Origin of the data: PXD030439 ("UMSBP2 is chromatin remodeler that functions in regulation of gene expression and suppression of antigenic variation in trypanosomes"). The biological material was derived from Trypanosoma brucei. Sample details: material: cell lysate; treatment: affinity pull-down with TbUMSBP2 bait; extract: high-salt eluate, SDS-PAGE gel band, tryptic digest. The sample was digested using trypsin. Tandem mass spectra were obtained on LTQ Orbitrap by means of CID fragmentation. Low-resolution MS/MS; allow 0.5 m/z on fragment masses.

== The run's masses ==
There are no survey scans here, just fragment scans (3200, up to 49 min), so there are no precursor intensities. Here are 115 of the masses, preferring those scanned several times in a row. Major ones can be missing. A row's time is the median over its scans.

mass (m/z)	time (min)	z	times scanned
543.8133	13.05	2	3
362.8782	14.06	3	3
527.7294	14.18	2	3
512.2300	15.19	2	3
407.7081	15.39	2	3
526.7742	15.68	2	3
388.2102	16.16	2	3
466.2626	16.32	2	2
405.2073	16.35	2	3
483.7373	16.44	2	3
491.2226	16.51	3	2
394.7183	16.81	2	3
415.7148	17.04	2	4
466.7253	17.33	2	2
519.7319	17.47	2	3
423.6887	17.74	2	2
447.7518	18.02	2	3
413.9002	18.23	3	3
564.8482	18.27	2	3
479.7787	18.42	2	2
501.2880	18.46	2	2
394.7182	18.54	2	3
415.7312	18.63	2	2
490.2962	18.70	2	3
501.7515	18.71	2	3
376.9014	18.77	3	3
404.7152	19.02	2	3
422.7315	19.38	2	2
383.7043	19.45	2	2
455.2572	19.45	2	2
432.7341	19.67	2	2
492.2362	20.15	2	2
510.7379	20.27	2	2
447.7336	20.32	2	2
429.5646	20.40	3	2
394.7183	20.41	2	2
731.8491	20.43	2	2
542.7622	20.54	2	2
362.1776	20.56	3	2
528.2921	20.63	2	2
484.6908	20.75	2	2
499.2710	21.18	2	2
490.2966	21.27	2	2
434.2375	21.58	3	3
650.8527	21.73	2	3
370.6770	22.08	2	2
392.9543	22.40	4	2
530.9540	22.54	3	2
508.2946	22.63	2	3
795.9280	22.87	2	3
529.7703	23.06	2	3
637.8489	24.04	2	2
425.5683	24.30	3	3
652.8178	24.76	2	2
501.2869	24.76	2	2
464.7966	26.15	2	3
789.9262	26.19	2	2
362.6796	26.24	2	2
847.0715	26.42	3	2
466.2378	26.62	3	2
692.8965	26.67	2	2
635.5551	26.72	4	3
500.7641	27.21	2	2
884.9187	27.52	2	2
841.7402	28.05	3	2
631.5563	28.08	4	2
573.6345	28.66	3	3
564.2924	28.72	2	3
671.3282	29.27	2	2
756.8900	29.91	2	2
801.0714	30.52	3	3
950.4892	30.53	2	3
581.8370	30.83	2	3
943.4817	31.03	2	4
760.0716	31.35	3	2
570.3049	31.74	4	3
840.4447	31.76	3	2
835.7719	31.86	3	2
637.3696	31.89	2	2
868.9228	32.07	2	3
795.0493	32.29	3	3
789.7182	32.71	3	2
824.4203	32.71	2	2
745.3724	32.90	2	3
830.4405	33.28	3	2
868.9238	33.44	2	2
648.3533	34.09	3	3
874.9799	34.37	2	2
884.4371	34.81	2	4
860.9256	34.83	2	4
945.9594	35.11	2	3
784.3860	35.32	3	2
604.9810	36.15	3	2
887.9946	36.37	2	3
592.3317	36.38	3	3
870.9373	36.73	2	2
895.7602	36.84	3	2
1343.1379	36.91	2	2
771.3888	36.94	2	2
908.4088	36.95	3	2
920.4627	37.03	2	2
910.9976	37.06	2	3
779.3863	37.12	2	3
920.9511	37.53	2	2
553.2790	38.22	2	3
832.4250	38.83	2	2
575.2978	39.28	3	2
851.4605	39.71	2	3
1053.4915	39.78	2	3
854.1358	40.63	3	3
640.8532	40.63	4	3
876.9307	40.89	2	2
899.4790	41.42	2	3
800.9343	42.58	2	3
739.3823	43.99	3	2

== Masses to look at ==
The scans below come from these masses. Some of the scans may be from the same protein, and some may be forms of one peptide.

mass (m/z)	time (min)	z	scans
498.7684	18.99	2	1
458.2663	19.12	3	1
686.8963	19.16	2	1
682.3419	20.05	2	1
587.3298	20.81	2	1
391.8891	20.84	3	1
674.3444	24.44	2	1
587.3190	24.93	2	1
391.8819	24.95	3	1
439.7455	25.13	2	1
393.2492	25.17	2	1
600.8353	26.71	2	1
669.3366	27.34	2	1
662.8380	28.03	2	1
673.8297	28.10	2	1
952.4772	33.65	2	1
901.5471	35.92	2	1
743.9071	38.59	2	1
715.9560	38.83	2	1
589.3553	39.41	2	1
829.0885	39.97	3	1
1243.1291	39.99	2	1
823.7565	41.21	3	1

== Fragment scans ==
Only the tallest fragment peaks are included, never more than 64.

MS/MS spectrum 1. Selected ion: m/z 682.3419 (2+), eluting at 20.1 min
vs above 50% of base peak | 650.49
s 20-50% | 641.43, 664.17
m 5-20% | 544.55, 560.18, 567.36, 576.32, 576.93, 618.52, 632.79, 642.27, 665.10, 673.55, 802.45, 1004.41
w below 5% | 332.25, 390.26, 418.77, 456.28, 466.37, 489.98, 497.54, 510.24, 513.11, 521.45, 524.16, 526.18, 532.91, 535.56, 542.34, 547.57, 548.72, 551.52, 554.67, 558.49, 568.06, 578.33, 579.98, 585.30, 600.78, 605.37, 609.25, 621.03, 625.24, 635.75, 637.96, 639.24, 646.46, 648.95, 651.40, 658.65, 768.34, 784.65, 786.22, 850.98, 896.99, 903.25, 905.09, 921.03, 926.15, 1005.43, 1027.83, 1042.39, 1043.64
Interpretation: VLM(ox)TTLEHTM(ox)R (firm, 99%)
From: Elongation initiation factor 2 alpha subunit, putative (Tb03.27C5.290, Q57ZM2)
Peaks accounted for: y4 at 560.18, y6 at 802.45, y7 at 903.25, y8 at 1004.41, y9^2 at 576.32, y10^2 at 632.79, b7-H2O at 786.22, prec-H2O^2 at 673.55, y8 iso1 at 1005.43

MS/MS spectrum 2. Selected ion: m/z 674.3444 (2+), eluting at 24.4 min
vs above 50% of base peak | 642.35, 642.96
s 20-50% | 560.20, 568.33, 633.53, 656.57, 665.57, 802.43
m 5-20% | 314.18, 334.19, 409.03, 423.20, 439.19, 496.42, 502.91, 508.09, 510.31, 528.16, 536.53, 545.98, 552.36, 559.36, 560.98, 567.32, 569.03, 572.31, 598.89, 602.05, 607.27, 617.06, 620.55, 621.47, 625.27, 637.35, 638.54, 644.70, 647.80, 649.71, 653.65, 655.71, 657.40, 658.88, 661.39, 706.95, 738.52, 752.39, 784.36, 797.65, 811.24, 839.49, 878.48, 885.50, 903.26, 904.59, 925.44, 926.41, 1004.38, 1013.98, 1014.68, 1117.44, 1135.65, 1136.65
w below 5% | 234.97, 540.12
Against scan 1, this peptide measures about 16.00 Da lighter. Shared peaks include that scan's y4, y6, y7 and y8. Moved by the same mass, divided by the ion's charge: scan 1's y9^2 to 568.33, y10^2 to 625.27.
Interpretation: VLMTTLEHTM(ox)R (firm, 99%)
From: Elongation initiation factor 2 alpha subunit, putative (Tb03.27C5.290, Q57ZM2)
Peaks accounted for: y3 at 423.20, y4 at 560.20, y6 at 802.43, y7 at 903.26, y8 at 1004.38, y8^2 at 502.91, y9 at 1135.65, y9^2 at 568.33, y10^2 at 625.27, b8 at 925.44, y6-H2O at 784.36, y7-H2O at 885.50, y9-H2O at 1117.44, y9-H2O^2 at 559.36, b5-H2O at 528.16, prec-H2O^2 at 665.57

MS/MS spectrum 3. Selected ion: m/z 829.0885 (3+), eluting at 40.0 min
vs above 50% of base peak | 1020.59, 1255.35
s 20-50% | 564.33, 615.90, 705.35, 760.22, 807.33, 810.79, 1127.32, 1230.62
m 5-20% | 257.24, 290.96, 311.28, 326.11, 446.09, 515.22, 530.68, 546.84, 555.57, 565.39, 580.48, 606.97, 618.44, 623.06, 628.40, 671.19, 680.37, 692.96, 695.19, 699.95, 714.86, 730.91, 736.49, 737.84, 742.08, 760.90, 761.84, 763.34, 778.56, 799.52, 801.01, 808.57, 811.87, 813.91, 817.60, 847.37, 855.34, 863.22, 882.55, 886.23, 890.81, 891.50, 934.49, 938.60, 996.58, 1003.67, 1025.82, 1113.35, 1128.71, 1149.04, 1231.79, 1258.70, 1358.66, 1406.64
Interpretation: (ac)-M(ox)QQPSQQQIQPIDSLSPFLGGK (good, 90%)
From: Replication protein A subunit (Tb11.01.0870, Q384B5)
Peaks accounted for: y6 at 618.44, y7 at 705.35, y12 at 1230.62, y12^2 at 615.90, y13 at 1358.66, y14^2 at 736.49, y21^2 at 1149.04, b3 at 446.09, b7 at 886.23, b9 at 1127.32, b9^2 at 564.33, b10 at 1255.35, b15^2 at 890.81, b16^2 at 934.49, b19^2 at 1113.35, y12-H2O^2 at 606.97, a4 at 515.22, y10 or y19^2 at 1020.59, y12 iso1 at 1231.79

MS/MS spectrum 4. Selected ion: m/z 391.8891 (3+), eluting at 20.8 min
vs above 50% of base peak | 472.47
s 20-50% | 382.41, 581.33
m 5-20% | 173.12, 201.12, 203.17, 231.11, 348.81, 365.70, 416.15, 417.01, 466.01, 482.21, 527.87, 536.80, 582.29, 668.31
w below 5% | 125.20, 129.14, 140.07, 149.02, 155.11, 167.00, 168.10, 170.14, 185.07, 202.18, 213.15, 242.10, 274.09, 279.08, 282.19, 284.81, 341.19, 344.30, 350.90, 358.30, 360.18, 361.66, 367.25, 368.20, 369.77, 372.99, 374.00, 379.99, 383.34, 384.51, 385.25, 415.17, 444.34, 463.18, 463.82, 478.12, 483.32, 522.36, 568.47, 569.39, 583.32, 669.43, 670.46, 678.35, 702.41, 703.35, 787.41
Interpretation: TELKEEGIVR (firm, 99%)
From: Elongation initiation factor 2 alpha subunit, putative (Tb03.27C5.290, Q57ZM2)
Peaks accounted for: y2 at 274.09, y4 at 444.34, y6 at 702.41, y7^2 at 416.15, y8^2 at 472.47, y9^2 at 536.80, b2 at 231.11, b6^2 at 365.70, y9-H2O^2 at 527.87, b2-H2O at 213.15, a2 at 203.17, y6 iso1 at 703.35

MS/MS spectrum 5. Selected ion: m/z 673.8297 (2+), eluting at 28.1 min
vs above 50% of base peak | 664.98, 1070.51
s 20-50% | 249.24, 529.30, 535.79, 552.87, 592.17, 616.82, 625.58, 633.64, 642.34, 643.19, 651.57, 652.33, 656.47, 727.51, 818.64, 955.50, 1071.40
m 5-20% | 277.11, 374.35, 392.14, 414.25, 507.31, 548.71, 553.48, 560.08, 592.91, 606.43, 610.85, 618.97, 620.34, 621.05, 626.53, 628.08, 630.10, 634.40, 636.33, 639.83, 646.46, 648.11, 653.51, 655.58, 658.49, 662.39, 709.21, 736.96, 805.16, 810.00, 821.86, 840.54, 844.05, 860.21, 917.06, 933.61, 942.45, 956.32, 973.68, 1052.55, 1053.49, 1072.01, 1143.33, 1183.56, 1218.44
Interpretation: unassigned

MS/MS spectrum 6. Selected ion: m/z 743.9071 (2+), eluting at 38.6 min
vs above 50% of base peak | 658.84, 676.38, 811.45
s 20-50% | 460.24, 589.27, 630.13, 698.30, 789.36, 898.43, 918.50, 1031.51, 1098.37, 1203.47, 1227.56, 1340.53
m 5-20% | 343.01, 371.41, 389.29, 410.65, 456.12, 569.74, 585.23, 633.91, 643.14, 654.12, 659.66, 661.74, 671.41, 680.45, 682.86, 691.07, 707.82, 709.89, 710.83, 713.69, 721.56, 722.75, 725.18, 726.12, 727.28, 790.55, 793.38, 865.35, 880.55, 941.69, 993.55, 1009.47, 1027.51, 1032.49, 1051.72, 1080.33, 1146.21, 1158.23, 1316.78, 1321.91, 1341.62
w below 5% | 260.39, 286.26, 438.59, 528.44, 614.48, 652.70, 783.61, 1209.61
Interpretation: GILGDLEISEAEIK (firm, 99%)
From: Elongation initiation factor 2 alpha subunit, putative (Tb03.27C5.290, Q57ZM2)
Peaks accounted for: y3 at 389.29, y4 at 460.24, y5 at 589.27, y6 at 676.38, y7 at 789.36, y8 at 918.50, y9 at 1031.51, y11 at 1203.47, y12 at 1316.78, y12^2 at 658.84, b5 at 456.12, b7 at 698.30, b8 at 811.45, b9 at 898.43, b10 at 1027.51, b11 at 1098.37, b12 at 1227.56, b13 at 1340.53, b8-H2O at 793.38, b9-H2O at 880.55, b10-H2O at 1009.47, b12-H2O at 1209.61, y7 iso1 at 790.55, y9 iso1 at 1032.49, b13 iso1 at 1341.62

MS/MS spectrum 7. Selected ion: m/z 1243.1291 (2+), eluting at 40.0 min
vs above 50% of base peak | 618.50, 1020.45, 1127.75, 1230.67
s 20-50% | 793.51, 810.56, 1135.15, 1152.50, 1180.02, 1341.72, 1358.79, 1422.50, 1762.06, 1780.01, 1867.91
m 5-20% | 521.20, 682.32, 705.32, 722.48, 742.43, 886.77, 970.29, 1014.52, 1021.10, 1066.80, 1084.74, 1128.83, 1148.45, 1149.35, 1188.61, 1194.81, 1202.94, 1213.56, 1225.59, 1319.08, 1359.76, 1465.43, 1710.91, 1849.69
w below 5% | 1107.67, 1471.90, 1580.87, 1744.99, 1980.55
The same neutral mass as scan 3, at another charge and at about the same time. The peaks in common include scan 3's b9, y6, y7, y12 and y13.
Interpretation: (ac)-M(ox)QQPSQQQIQPIDSLSPFLGGK (firm, 99%)
From: Replication protein A subunit (Tb11.01.0870, Q384B5)
Peaks accounted for: y5 at 521.20, y6 at 618.50, y7 at 705.32, y10 at 1020.45, y12 at 1230.67, y13 at 1358.79, y14 at 1471.90, y20^2 at 1084.74, y21^2 at 1148.45, b8 at 1014.52, b9 at 1127.75, b13 at 1580.87, b16 at 1867.91, y12-NH3 at 1213.56, y13-NH3 at 1341.72, y16-NH3 at 1710.91, b16-H2O at 1849.69, b9 iso1 at 1128.83, y13 iso1 at 1359.76

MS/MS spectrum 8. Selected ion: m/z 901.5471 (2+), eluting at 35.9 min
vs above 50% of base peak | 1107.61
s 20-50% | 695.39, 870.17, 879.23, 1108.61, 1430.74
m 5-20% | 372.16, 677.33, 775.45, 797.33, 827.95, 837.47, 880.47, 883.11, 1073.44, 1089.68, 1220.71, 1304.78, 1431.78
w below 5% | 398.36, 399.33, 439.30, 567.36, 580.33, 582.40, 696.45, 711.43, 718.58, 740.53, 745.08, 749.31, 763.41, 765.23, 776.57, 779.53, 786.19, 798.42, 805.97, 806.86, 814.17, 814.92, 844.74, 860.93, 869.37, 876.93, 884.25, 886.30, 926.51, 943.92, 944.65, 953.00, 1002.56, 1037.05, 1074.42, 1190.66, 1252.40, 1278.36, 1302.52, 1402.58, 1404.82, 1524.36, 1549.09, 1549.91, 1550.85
Interpretation: AGKDPLIPISVTIVGPPK (good, 90%)
From: Elongation initiation factor 2 alpha subunit, putative (Tb03.27C5.290, Q57ZM2)
Peaks accounted for: y7 at 711.43, y11 at 1107.61, y12 at 1220.71, y14 at 1430.74, y16^2 at 837.47, b4 at 372.16, b6 at 582.40, b7 at 695.39, b14 at 1404.82, y11-H2O at 1089.68, b7-H2O at 677.33, b8-NH3 at 775.45, b7 iso1 at 696.45, b8-NH3 iso1 at 776.57, y11 iso1 at 1108.61, y14 iso1 at 1431.78

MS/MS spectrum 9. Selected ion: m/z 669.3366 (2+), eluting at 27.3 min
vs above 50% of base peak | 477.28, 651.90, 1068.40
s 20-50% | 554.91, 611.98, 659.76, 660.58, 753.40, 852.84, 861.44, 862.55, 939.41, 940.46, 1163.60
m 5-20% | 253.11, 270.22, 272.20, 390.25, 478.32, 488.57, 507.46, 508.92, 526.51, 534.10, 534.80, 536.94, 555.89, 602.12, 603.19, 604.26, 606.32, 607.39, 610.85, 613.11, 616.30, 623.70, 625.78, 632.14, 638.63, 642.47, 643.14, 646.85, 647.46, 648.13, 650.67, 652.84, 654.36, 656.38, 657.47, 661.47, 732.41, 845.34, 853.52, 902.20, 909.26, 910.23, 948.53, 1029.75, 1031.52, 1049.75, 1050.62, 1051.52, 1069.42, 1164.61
Interpretation: LREWFESTGGR (firm, 99%)
From: Replication protein A subunit (Tb11.01.0870, Q384B5)
Peaks accounted for: y4 at 390.25, y5 at 477.28, y6 at 606.32, y7 at 753.40, y8 at 939.41, y9 at 1068.40, y9^2 at 534.80, b2 at 270.22, b5 at 732.41, b6 at 861.44, b7 at 948.53, b10 at 1163.60, y3-NH3 at 272.20, b2-NH3 at 253.11, b8-H2O at 1031.52, prec-H2O^2 at 660.58, y5 iso1 at 478.32, y6 iso1 at 607.39, b6 iso1 at 862.55, y8 iso1 at 940.46, y9 iso1 at 1069.42, b10 iso1 at 1164.61

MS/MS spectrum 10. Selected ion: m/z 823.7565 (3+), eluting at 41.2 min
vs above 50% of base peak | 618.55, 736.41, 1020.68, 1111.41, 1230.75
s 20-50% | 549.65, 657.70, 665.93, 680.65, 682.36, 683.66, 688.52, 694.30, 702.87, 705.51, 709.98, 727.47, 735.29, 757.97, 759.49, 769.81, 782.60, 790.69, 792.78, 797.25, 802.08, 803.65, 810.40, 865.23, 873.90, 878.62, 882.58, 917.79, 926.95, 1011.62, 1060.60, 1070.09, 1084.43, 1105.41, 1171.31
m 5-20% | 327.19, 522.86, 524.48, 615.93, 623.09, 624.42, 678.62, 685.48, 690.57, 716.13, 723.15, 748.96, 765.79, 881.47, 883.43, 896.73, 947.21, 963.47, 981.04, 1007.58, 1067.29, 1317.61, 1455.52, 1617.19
Relative to scan 7, the neutral mass is about 16.00 Da lighter. Shared peaks include scan 7's y6, y7, y10 and y12.
Interpretation: (ac)-MQQPSQQQIQPIDSLSPFLGGK (good, 90%)
From: Replication protein A subunit (Tb11.01.0870, Q384B5)
Peaks accounted for: y6 at 618.55, y7 at 705.51, y10 at 1020.68, y12 at 1230.75, y12^2 at 615.93, y14^2 at 736.41, b16^2 at 926.95, b19^2 at 1105.41, y7-NH3 at 688.52, y14-H2O^2 at 727.47

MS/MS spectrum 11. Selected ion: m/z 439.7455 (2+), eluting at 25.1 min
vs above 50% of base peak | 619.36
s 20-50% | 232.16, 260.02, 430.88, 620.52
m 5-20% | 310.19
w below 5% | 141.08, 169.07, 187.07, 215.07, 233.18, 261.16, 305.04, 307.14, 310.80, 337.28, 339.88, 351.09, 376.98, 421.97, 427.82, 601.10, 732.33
Interpretation: C(cam)VPVYLK (good, 90%)
From: Replication protein A subunit (Tb11.01.0870, Q384B5)
Peaks accounted for: y5 at 619.36, y5^2 at 310.19, a2 at 232.16, b2 or y2 at 260.02, prec-H2O^2 at 430.88, y5 iso1 at 620.52

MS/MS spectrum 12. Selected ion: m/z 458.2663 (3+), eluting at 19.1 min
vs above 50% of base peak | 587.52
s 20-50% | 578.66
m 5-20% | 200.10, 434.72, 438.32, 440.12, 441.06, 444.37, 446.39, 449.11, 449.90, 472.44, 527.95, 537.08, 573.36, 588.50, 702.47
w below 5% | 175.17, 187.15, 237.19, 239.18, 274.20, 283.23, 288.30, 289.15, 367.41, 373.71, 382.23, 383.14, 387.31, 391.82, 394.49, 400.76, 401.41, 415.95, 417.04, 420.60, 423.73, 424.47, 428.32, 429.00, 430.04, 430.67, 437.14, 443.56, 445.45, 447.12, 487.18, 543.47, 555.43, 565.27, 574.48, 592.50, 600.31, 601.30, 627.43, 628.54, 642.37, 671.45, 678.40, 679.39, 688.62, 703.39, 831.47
Compared with scan 4, this peptide measures about 199.13 Da heavier. The peaks in common include that scan's y2, y4, y6, y7^2, y8^2 and y9^2.
Interpretation: AKTELKEEGIVR (firm, 99%)
From: Elongation initiation factor 2 alpha subunit, putative (Tb03.27C5.290, Q57ZM2)
Peaks accounted for: y2 at 274.20, y3 at 387.31, y4 at 444.37, y5 at 573.36, y6 at 702.47, y7^2 at 415.95, y8^2 at 472.44, y9^2 at 537.08, y10^2 at 587.52, b2 at 200.10, b5 at 543.47, b7^2 at 400.76, y9-H2O^2 at 527.95, y10-H2O^2 or y10-NH3^2 at 578.66, y4 iso1 at 445.45, y6 iso1 at 703.39

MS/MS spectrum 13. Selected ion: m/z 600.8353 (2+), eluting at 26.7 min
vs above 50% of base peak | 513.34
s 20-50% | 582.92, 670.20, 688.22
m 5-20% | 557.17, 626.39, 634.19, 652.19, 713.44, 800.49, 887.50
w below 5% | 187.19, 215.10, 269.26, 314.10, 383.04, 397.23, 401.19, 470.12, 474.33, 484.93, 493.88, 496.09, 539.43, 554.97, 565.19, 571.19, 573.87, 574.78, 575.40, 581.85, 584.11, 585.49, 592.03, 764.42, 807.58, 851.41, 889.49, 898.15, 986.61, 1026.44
Interpretation: DVVSSSIPLQR (firm, 99%)
From: Replication protein A subunit (Tb11.01.0870, Q384B5)
Peaks accounted for: y4 at 513.34, y5 at 626.39, y6 at 713.44, y7 at 800.49, y8 at 887.50, y9 at 986.61, y9^2 at 493.88, b2 at 215.10, b3 at 314.10, b4 at 401.19, b6 at 575.40, b7 at 688.22, b10 at 1026.44, y9-H2O^2 at 484.93, b5-H2O at 470.12, b6-H2O at 557.17, b7-H2O at 670.20, a2 at 187.19, prec-H2O^2 at 592.03

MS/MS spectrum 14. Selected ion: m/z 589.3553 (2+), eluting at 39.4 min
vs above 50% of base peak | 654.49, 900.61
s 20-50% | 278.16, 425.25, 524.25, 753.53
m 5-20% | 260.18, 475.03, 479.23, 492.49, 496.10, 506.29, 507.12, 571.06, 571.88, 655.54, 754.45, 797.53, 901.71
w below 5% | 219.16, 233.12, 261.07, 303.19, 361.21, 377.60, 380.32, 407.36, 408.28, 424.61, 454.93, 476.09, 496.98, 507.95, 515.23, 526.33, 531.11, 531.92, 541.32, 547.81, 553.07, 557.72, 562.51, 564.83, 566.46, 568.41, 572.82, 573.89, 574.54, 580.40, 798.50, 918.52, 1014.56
Interpretation: YNFVPIAILK (firm, 99%)
From: Replication protein A subunit (Tb11.01.0870, Q384B5)
Peaks accounted for: y6 at 654.49, y7 at 753.53, y8 at 900.61, b2 at 278.16, b3 at 425.25, b4 at 524.25, b8 at 918.52, b3-NH3 at 408.28, b4-H2O at 506.29, b4-NH3 at 507.12, prec-H2O^2 at 580.40, y6 iso1 at 655.54, y7 iso1 at 754.45, y8 iso1 at 901.71

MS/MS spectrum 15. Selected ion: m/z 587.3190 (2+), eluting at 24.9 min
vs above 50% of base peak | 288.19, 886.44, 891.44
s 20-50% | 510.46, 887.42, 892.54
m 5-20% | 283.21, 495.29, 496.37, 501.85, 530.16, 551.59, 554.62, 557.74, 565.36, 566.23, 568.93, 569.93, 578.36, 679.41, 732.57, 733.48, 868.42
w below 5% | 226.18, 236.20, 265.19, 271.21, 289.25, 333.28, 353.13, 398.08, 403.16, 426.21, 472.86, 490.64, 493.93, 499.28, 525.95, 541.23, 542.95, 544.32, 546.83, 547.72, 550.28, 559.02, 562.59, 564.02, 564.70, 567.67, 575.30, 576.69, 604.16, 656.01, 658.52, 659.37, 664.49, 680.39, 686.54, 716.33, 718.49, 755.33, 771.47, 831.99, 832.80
Interpretation: GPKPDYIDLR (firm, 99%)
From: Replication protein A subunit (Tb11.01.0870, Q384B5)
Peaks accounted for: y2 at 288.19, y3 at 403.16, y5 at 679.41, y7 at 891.44, y8^2 at 510.46, b3 at 283.21, b5 at 495.29, b7 at 771.47, b8 at 886.44, y2-NH3 at 271.21, y4-NH3 at 499.28, b3-H2O at 265.19, b8-H2O at 868.42, prec-H2O^2 at 578.36, y5 iso1 at 680.39, b8 iso1 at 887.42, y7 iso1 at 892.54

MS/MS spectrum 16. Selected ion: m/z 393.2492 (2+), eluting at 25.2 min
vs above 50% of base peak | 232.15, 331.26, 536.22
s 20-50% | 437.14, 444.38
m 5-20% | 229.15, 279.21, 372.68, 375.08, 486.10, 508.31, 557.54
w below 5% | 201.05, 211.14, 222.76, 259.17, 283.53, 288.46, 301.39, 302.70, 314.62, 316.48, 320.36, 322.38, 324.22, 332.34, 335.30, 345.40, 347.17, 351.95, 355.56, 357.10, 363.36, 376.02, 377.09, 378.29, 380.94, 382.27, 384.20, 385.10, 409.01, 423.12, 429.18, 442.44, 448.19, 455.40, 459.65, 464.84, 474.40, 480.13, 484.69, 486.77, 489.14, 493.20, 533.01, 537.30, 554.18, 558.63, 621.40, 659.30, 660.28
Interpretation: EVLLVGR (good, 90%)
From: Elongation initiation factor 2 alpha subunit, putative (Tb03.27C5.290, Q57ZM2)
Peaks accounted for: y2 at 232.15, y3 at 331.26, y4 at 444.38, y5 at 557.54, y5^2 at 279.21, b2 at 229.15, b2-H2O at 211.14, b3-H2O at 324.22, y5 iso1 at 558.63

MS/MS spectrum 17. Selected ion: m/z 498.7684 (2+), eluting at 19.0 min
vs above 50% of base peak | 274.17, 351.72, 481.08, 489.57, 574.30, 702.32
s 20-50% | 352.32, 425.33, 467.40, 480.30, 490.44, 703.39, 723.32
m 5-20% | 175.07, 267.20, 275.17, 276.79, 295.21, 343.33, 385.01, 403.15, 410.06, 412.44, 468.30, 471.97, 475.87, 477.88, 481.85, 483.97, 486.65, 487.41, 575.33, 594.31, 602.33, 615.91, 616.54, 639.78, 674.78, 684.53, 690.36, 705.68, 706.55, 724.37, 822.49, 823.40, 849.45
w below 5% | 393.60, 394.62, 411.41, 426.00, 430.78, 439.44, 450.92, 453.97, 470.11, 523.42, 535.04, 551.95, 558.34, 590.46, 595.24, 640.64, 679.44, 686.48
Interpretation: FFKGNEVR (firm, 99%)
From: Elongation initiation factor 2 alpha subunit, putative (Tb03.27C5.290, Q57ZM2)
Peaks accounted for: y1 at 175.07, y2 at 274.17, y3 at 403.15, y5 at 574.30, y6 at 702.32, y6^2 at 351.72, y7 at 849.45, y7^2 at 425.33, b2 at 295.21, b4 at 480.30, b5 at 594.31, b6 at 723.32, b7 at 822.49, a2 at 267.20, prec-H2O^2 at 489.57, y5 iso1 at 575.33, y6 iso1 at 703.39, b6 iso1 at 724.37

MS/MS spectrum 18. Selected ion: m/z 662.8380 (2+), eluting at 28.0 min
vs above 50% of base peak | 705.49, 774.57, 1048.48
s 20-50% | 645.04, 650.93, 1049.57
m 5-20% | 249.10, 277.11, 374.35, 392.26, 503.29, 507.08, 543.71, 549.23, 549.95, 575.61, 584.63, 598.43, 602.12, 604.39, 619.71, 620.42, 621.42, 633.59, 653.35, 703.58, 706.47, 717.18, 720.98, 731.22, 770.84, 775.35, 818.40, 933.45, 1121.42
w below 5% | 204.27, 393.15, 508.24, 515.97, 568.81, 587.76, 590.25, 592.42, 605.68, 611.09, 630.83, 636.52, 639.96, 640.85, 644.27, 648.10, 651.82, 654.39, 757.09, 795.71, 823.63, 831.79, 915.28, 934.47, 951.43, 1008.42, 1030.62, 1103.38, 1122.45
Interpretation: YIDDITTEGLGK (firm, 99%)
From: Replication protein A subunit (Tb11.01.0870, Q384B5)
Peaks accounted for: y2 at 204.27, y4 at 374.35, y5 at 503.29, y6 at 604.39, y7 at 705.49, y8 at 818.40, y9 at 933.45, y10 at 1048.48, b2 at 277.11, b3 at 392.26, b4 at 507.08, b5 at 620.42, b8 at 951.43, b9 at 1008.42, b10 at 1121.42, y10-H2O at 1030.62, b5-H2O at 602.12, b10-H2O at 1103.38, a2 at 249.10, b4 iso1 at 508.24, y7 iso1 at 706.47, y9 iso1 at 934.47, y10 iso1 at 1049.57, b10 iso1 at 1122.45

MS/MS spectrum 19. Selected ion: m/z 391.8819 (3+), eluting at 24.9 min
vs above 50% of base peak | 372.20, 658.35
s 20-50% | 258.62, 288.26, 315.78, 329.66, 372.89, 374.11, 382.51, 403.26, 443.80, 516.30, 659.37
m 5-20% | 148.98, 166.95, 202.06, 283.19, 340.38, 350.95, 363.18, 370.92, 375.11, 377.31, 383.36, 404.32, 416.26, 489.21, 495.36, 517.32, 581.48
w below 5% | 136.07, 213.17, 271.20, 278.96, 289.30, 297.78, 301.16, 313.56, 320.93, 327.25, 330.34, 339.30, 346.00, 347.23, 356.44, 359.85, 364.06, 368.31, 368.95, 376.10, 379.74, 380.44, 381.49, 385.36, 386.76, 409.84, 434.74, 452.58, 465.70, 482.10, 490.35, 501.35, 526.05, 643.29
Same neutral mass as scan 15, at another charge and at about the same time. The peaks in common include scan 15's b3, b5, y2 and y3.
Interpretation: GPKPDYIDLR (firm, 99%)
From: Replication protein A subunit (Tb11.01.0870, Q384B5)
Peaks accounted for: y2 at 288.26, y3 at 403.26, y4 at 516.30, y4^2 at 258.62, y9^3 at 372.89, b3 at 283.19, b5 at 495.36, b6 at 658.35, b6^2 at 329.66, b8^2 at 443.80, b4-NH3 at 363.18, b7-H2O^2 at 377.31, imm Y at 136.07, b4-NH3 iso1 at 364.06, y3 iso1 at 404.32, y4 iso1 at 517.32, b6 iso1 at 659.37

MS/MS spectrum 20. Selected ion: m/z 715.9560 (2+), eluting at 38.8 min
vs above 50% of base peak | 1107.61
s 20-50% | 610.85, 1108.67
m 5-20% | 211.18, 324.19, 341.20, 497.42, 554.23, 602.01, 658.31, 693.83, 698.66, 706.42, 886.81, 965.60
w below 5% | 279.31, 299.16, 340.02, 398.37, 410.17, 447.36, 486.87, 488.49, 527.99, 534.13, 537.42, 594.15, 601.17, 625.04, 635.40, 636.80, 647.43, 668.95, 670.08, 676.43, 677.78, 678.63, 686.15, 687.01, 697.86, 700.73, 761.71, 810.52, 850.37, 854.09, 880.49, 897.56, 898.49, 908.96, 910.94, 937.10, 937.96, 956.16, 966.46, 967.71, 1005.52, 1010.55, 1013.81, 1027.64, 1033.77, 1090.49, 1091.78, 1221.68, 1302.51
Against scan 8, this peptide measures about 371.18 Da lighter. The peaks in common include that scan's y11. Moved by the same mass: that scan's b6 to 211.18 (b2 here), b7 to 324.19 (b3 here), b14 to 1033.77 (b10 here).
Interpretation: PLIPISVTIVGPPK (firm, 99%)
From: Elongation initiation factor 2 alpha subunit, putative (Tb03.27C5.290, Q57ZM2)
Peaks accounted for: y3 at 341.20, y4 at 398.37, y5 at 497.42, y9 at 897.56, y10 at 1010.55, y11 at 1107.61, y11^2 at 554.23, y12^2 at 610.85, b2 at 211.18, b3 at 324.19, b10 at 1033.77, y9-NH3 at 880.49, y12-H2O^2 at 602.01, y11 iso1 at 1108.67

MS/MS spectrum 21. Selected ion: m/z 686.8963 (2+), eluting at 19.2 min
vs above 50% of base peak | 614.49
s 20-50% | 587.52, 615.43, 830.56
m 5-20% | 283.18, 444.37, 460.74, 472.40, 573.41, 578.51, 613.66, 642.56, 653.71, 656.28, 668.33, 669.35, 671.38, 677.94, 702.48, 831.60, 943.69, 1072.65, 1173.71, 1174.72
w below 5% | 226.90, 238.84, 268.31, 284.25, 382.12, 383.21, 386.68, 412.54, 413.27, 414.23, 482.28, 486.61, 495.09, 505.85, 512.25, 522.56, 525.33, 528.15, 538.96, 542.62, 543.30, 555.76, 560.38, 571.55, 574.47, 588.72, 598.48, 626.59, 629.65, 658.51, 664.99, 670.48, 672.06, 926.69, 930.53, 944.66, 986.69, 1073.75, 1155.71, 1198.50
The same neutral mass as scan 12, in a different charge state and at about the same time. Recurring here: that scan's b5, y4, y5, y6, y8^2 and y10^2.
Interpretation: AKTELKEEGIVR (firm, 99%)
From: Elongation initiation factor 2 alpha subunit, putative (Tb03.27C5.290, Q57ZM2)
Peaks accounted for: y4 at 444.37, y5 at 573.41, y6 at 702.48, y7 at 830.56, y8 at 943.69, y8^2 at 472.40, y9 at 1072.65, y10 at 1173.71, y10^2 at 587.52, b5 at 543.30, b9 at 986.69, y8-NH3 at 926.69, y10-H2O at 1155.71, y10-H2O^2 at 578.51, b3-H2O at 283.18, b4-NH3 at 413.27, b5-H2O at 525.33, prec-H2O^2 at 677.94, y5 iso1 at 574.47, y7 iso1 at 831.60, y8 iso1 at 944.66, y9 iso1 at 1073.75, y10 iso1 at 1174.72

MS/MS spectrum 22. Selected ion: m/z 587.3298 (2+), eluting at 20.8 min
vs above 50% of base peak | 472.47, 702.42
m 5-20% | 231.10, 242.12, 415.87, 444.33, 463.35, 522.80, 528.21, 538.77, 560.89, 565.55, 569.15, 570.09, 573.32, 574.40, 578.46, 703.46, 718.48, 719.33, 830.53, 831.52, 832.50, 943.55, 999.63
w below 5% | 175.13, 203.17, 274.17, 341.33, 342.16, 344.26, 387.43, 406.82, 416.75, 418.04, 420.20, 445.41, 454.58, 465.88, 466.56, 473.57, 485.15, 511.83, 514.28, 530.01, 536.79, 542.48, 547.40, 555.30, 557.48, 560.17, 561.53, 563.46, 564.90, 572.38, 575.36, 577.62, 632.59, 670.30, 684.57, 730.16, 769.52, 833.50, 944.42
The same neutral mass as scan 4, at another charge and at about the same time. Recurring here: that scan's b2, y2, y4, y6, y7^2 and y8^2.
Interpretation: TELKEEGIVR (firm, 99%)
From: Elongation initiation factor 2 alpha subunit, putative (Tb03.27C5.290, Q57ZM2)
Peaks accounted for: y1 at 175.13, y2 at 274.17, y3 at 387.43, y4 at 444.33, y5 at 573.32, y6 at 702.42, y7 at 830.53, y7^2 at 415.87, y8 at 943.55, y8^2 at 472.47, b2 at 231.10, b3 at 344.26, b9 at 999.63, y5-H2O at 555.30, a2 at 203.17, prec-H2O^2 at 578.46, y4 iso1 at 445.41, y5 iso1 at 574.40, y6 iso1 at 703.46, y7 iso1 at 831.52, y8 iso1 at 944.42

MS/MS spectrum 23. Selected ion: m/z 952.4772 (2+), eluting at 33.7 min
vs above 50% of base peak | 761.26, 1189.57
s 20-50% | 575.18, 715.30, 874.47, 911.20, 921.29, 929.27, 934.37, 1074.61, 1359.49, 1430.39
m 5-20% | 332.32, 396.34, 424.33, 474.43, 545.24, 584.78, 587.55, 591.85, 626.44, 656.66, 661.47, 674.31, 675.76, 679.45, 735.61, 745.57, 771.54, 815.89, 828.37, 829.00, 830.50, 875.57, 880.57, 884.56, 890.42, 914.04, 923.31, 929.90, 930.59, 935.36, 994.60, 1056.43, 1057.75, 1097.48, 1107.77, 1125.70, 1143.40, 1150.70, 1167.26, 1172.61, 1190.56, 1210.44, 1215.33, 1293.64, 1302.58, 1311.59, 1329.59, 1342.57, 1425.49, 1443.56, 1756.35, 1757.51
Interpretation: VADSTAGIDVTLWNENAK (firm, 99%)
From: Replication protein A subunit (Tb11.01.0870, Q384B5)
Peaks accounted for: y3 at 332.32, y5 at 575.18, y6 at 761.26, y7 at 874.47, y9 at 1074.61, y10 at 1189.57, y11 at 1302.58, y12 at 1359.49, y13 at 1430.39, b6 at 545.24, b8 at 715.30, b9 at 830.50, b10 at 929.27, b12 at 1143.40, b13 at 1329.59, b14 at 1443.56, y9-H2O at 1056.43, y10-NH3 at 1172.61, y12-NH3 at 1342.57, b12-H2O at 1125.70, b13-H2O at 1311.59, b14-H2O at 1425.49, y7 iso1 at 875.57, y10 iso1 at 1190.56

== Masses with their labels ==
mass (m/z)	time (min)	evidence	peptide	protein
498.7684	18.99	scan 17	FFKGNEVR	Tb03.27C5.290
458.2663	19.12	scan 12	AKTELKEEGIVR	Tb03.27C5.290
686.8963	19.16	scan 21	AKTELKEEGIVR	Tb03.27C5.290
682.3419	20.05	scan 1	VLM(ox)TTLEHTM(ox)R	Tb03.27C5.290
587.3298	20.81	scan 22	TELKEEGIVR	Tb03.27C5.290
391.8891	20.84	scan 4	TELKEEGIVR	Tb03.27C5.290
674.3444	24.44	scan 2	VLMTTLEHTM(ox)R	Tb03.27C5.290
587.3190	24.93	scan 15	GPKPDYIDLR	Replication protein A subunit (Q384B5)
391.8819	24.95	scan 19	GPKPDYIDLR	Replication protein A subunit (Q384B5)
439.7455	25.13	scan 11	C(cam)VPVYLK	Replication protein A subunit (Q384B5)
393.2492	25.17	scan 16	EVLLVGR	Tb03.27C5.290
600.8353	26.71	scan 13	DVVSSSIPLQR	Replication protein A subunit (Q384B5)
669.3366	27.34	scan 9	LREWFESTGGR	Replication protein A subunit (Q384B5)
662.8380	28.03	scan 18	YIDDITTEGLGK	Replication protein A subunit (Q384B5)
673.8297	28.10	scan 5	unknown	-
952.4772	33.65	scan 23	VADSTAGIDVTLWNENAK	Replication protein A subunit (Q384B5)
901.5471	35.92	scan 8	AGKDPLIPISVTIVGPPK	Tb03.27C5.290
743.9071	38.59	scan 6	GILGDLEISEAEIK	Tb03.27C5.290
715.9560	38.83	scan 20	PLIPISVTIVGPPK	Tb03.27C5.290
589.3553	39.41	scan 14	YNFVPIAILK	Replication protein A subunit (Q384B5)
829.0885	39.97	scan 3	(ac)-M(ox)QQPSQQQIQPIDSLSPFLGGK	Replication protein A subunit (Q384B5)
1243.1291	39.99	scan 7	(ac)-M(ox)QQPSQQQIQPIDSLSPFLGGK	Replication protein A subunit (Q384B5)
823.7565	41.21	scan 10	(ac)-MQQPSQQQIQPIDSLSPFLGGK	Replication protein A subunit (Q384B5)

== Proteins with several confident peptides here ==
- Scans 1, 2, 4, 6, 8, 12, 16, 17, 20, 21 and 22: 8 peptides of Elongation initiation factor 2 alpha subunit, putative (Tb03.27C5.290, Q57ZM2). These scans cover residues 219-226, 275-299, 324-330, 334-351 and 356-367 of its 418 residues.
- Scans 3, 7, 9, 10, 11, 13, 14, 15, 18, 19 and 23: 8 peptides of Replication protein A subunit (Tb11.01.0870, Q384B5). These scans cover residues 1-22, 117-137, 176-193, 238-248 and 275-303 of its 463 residues.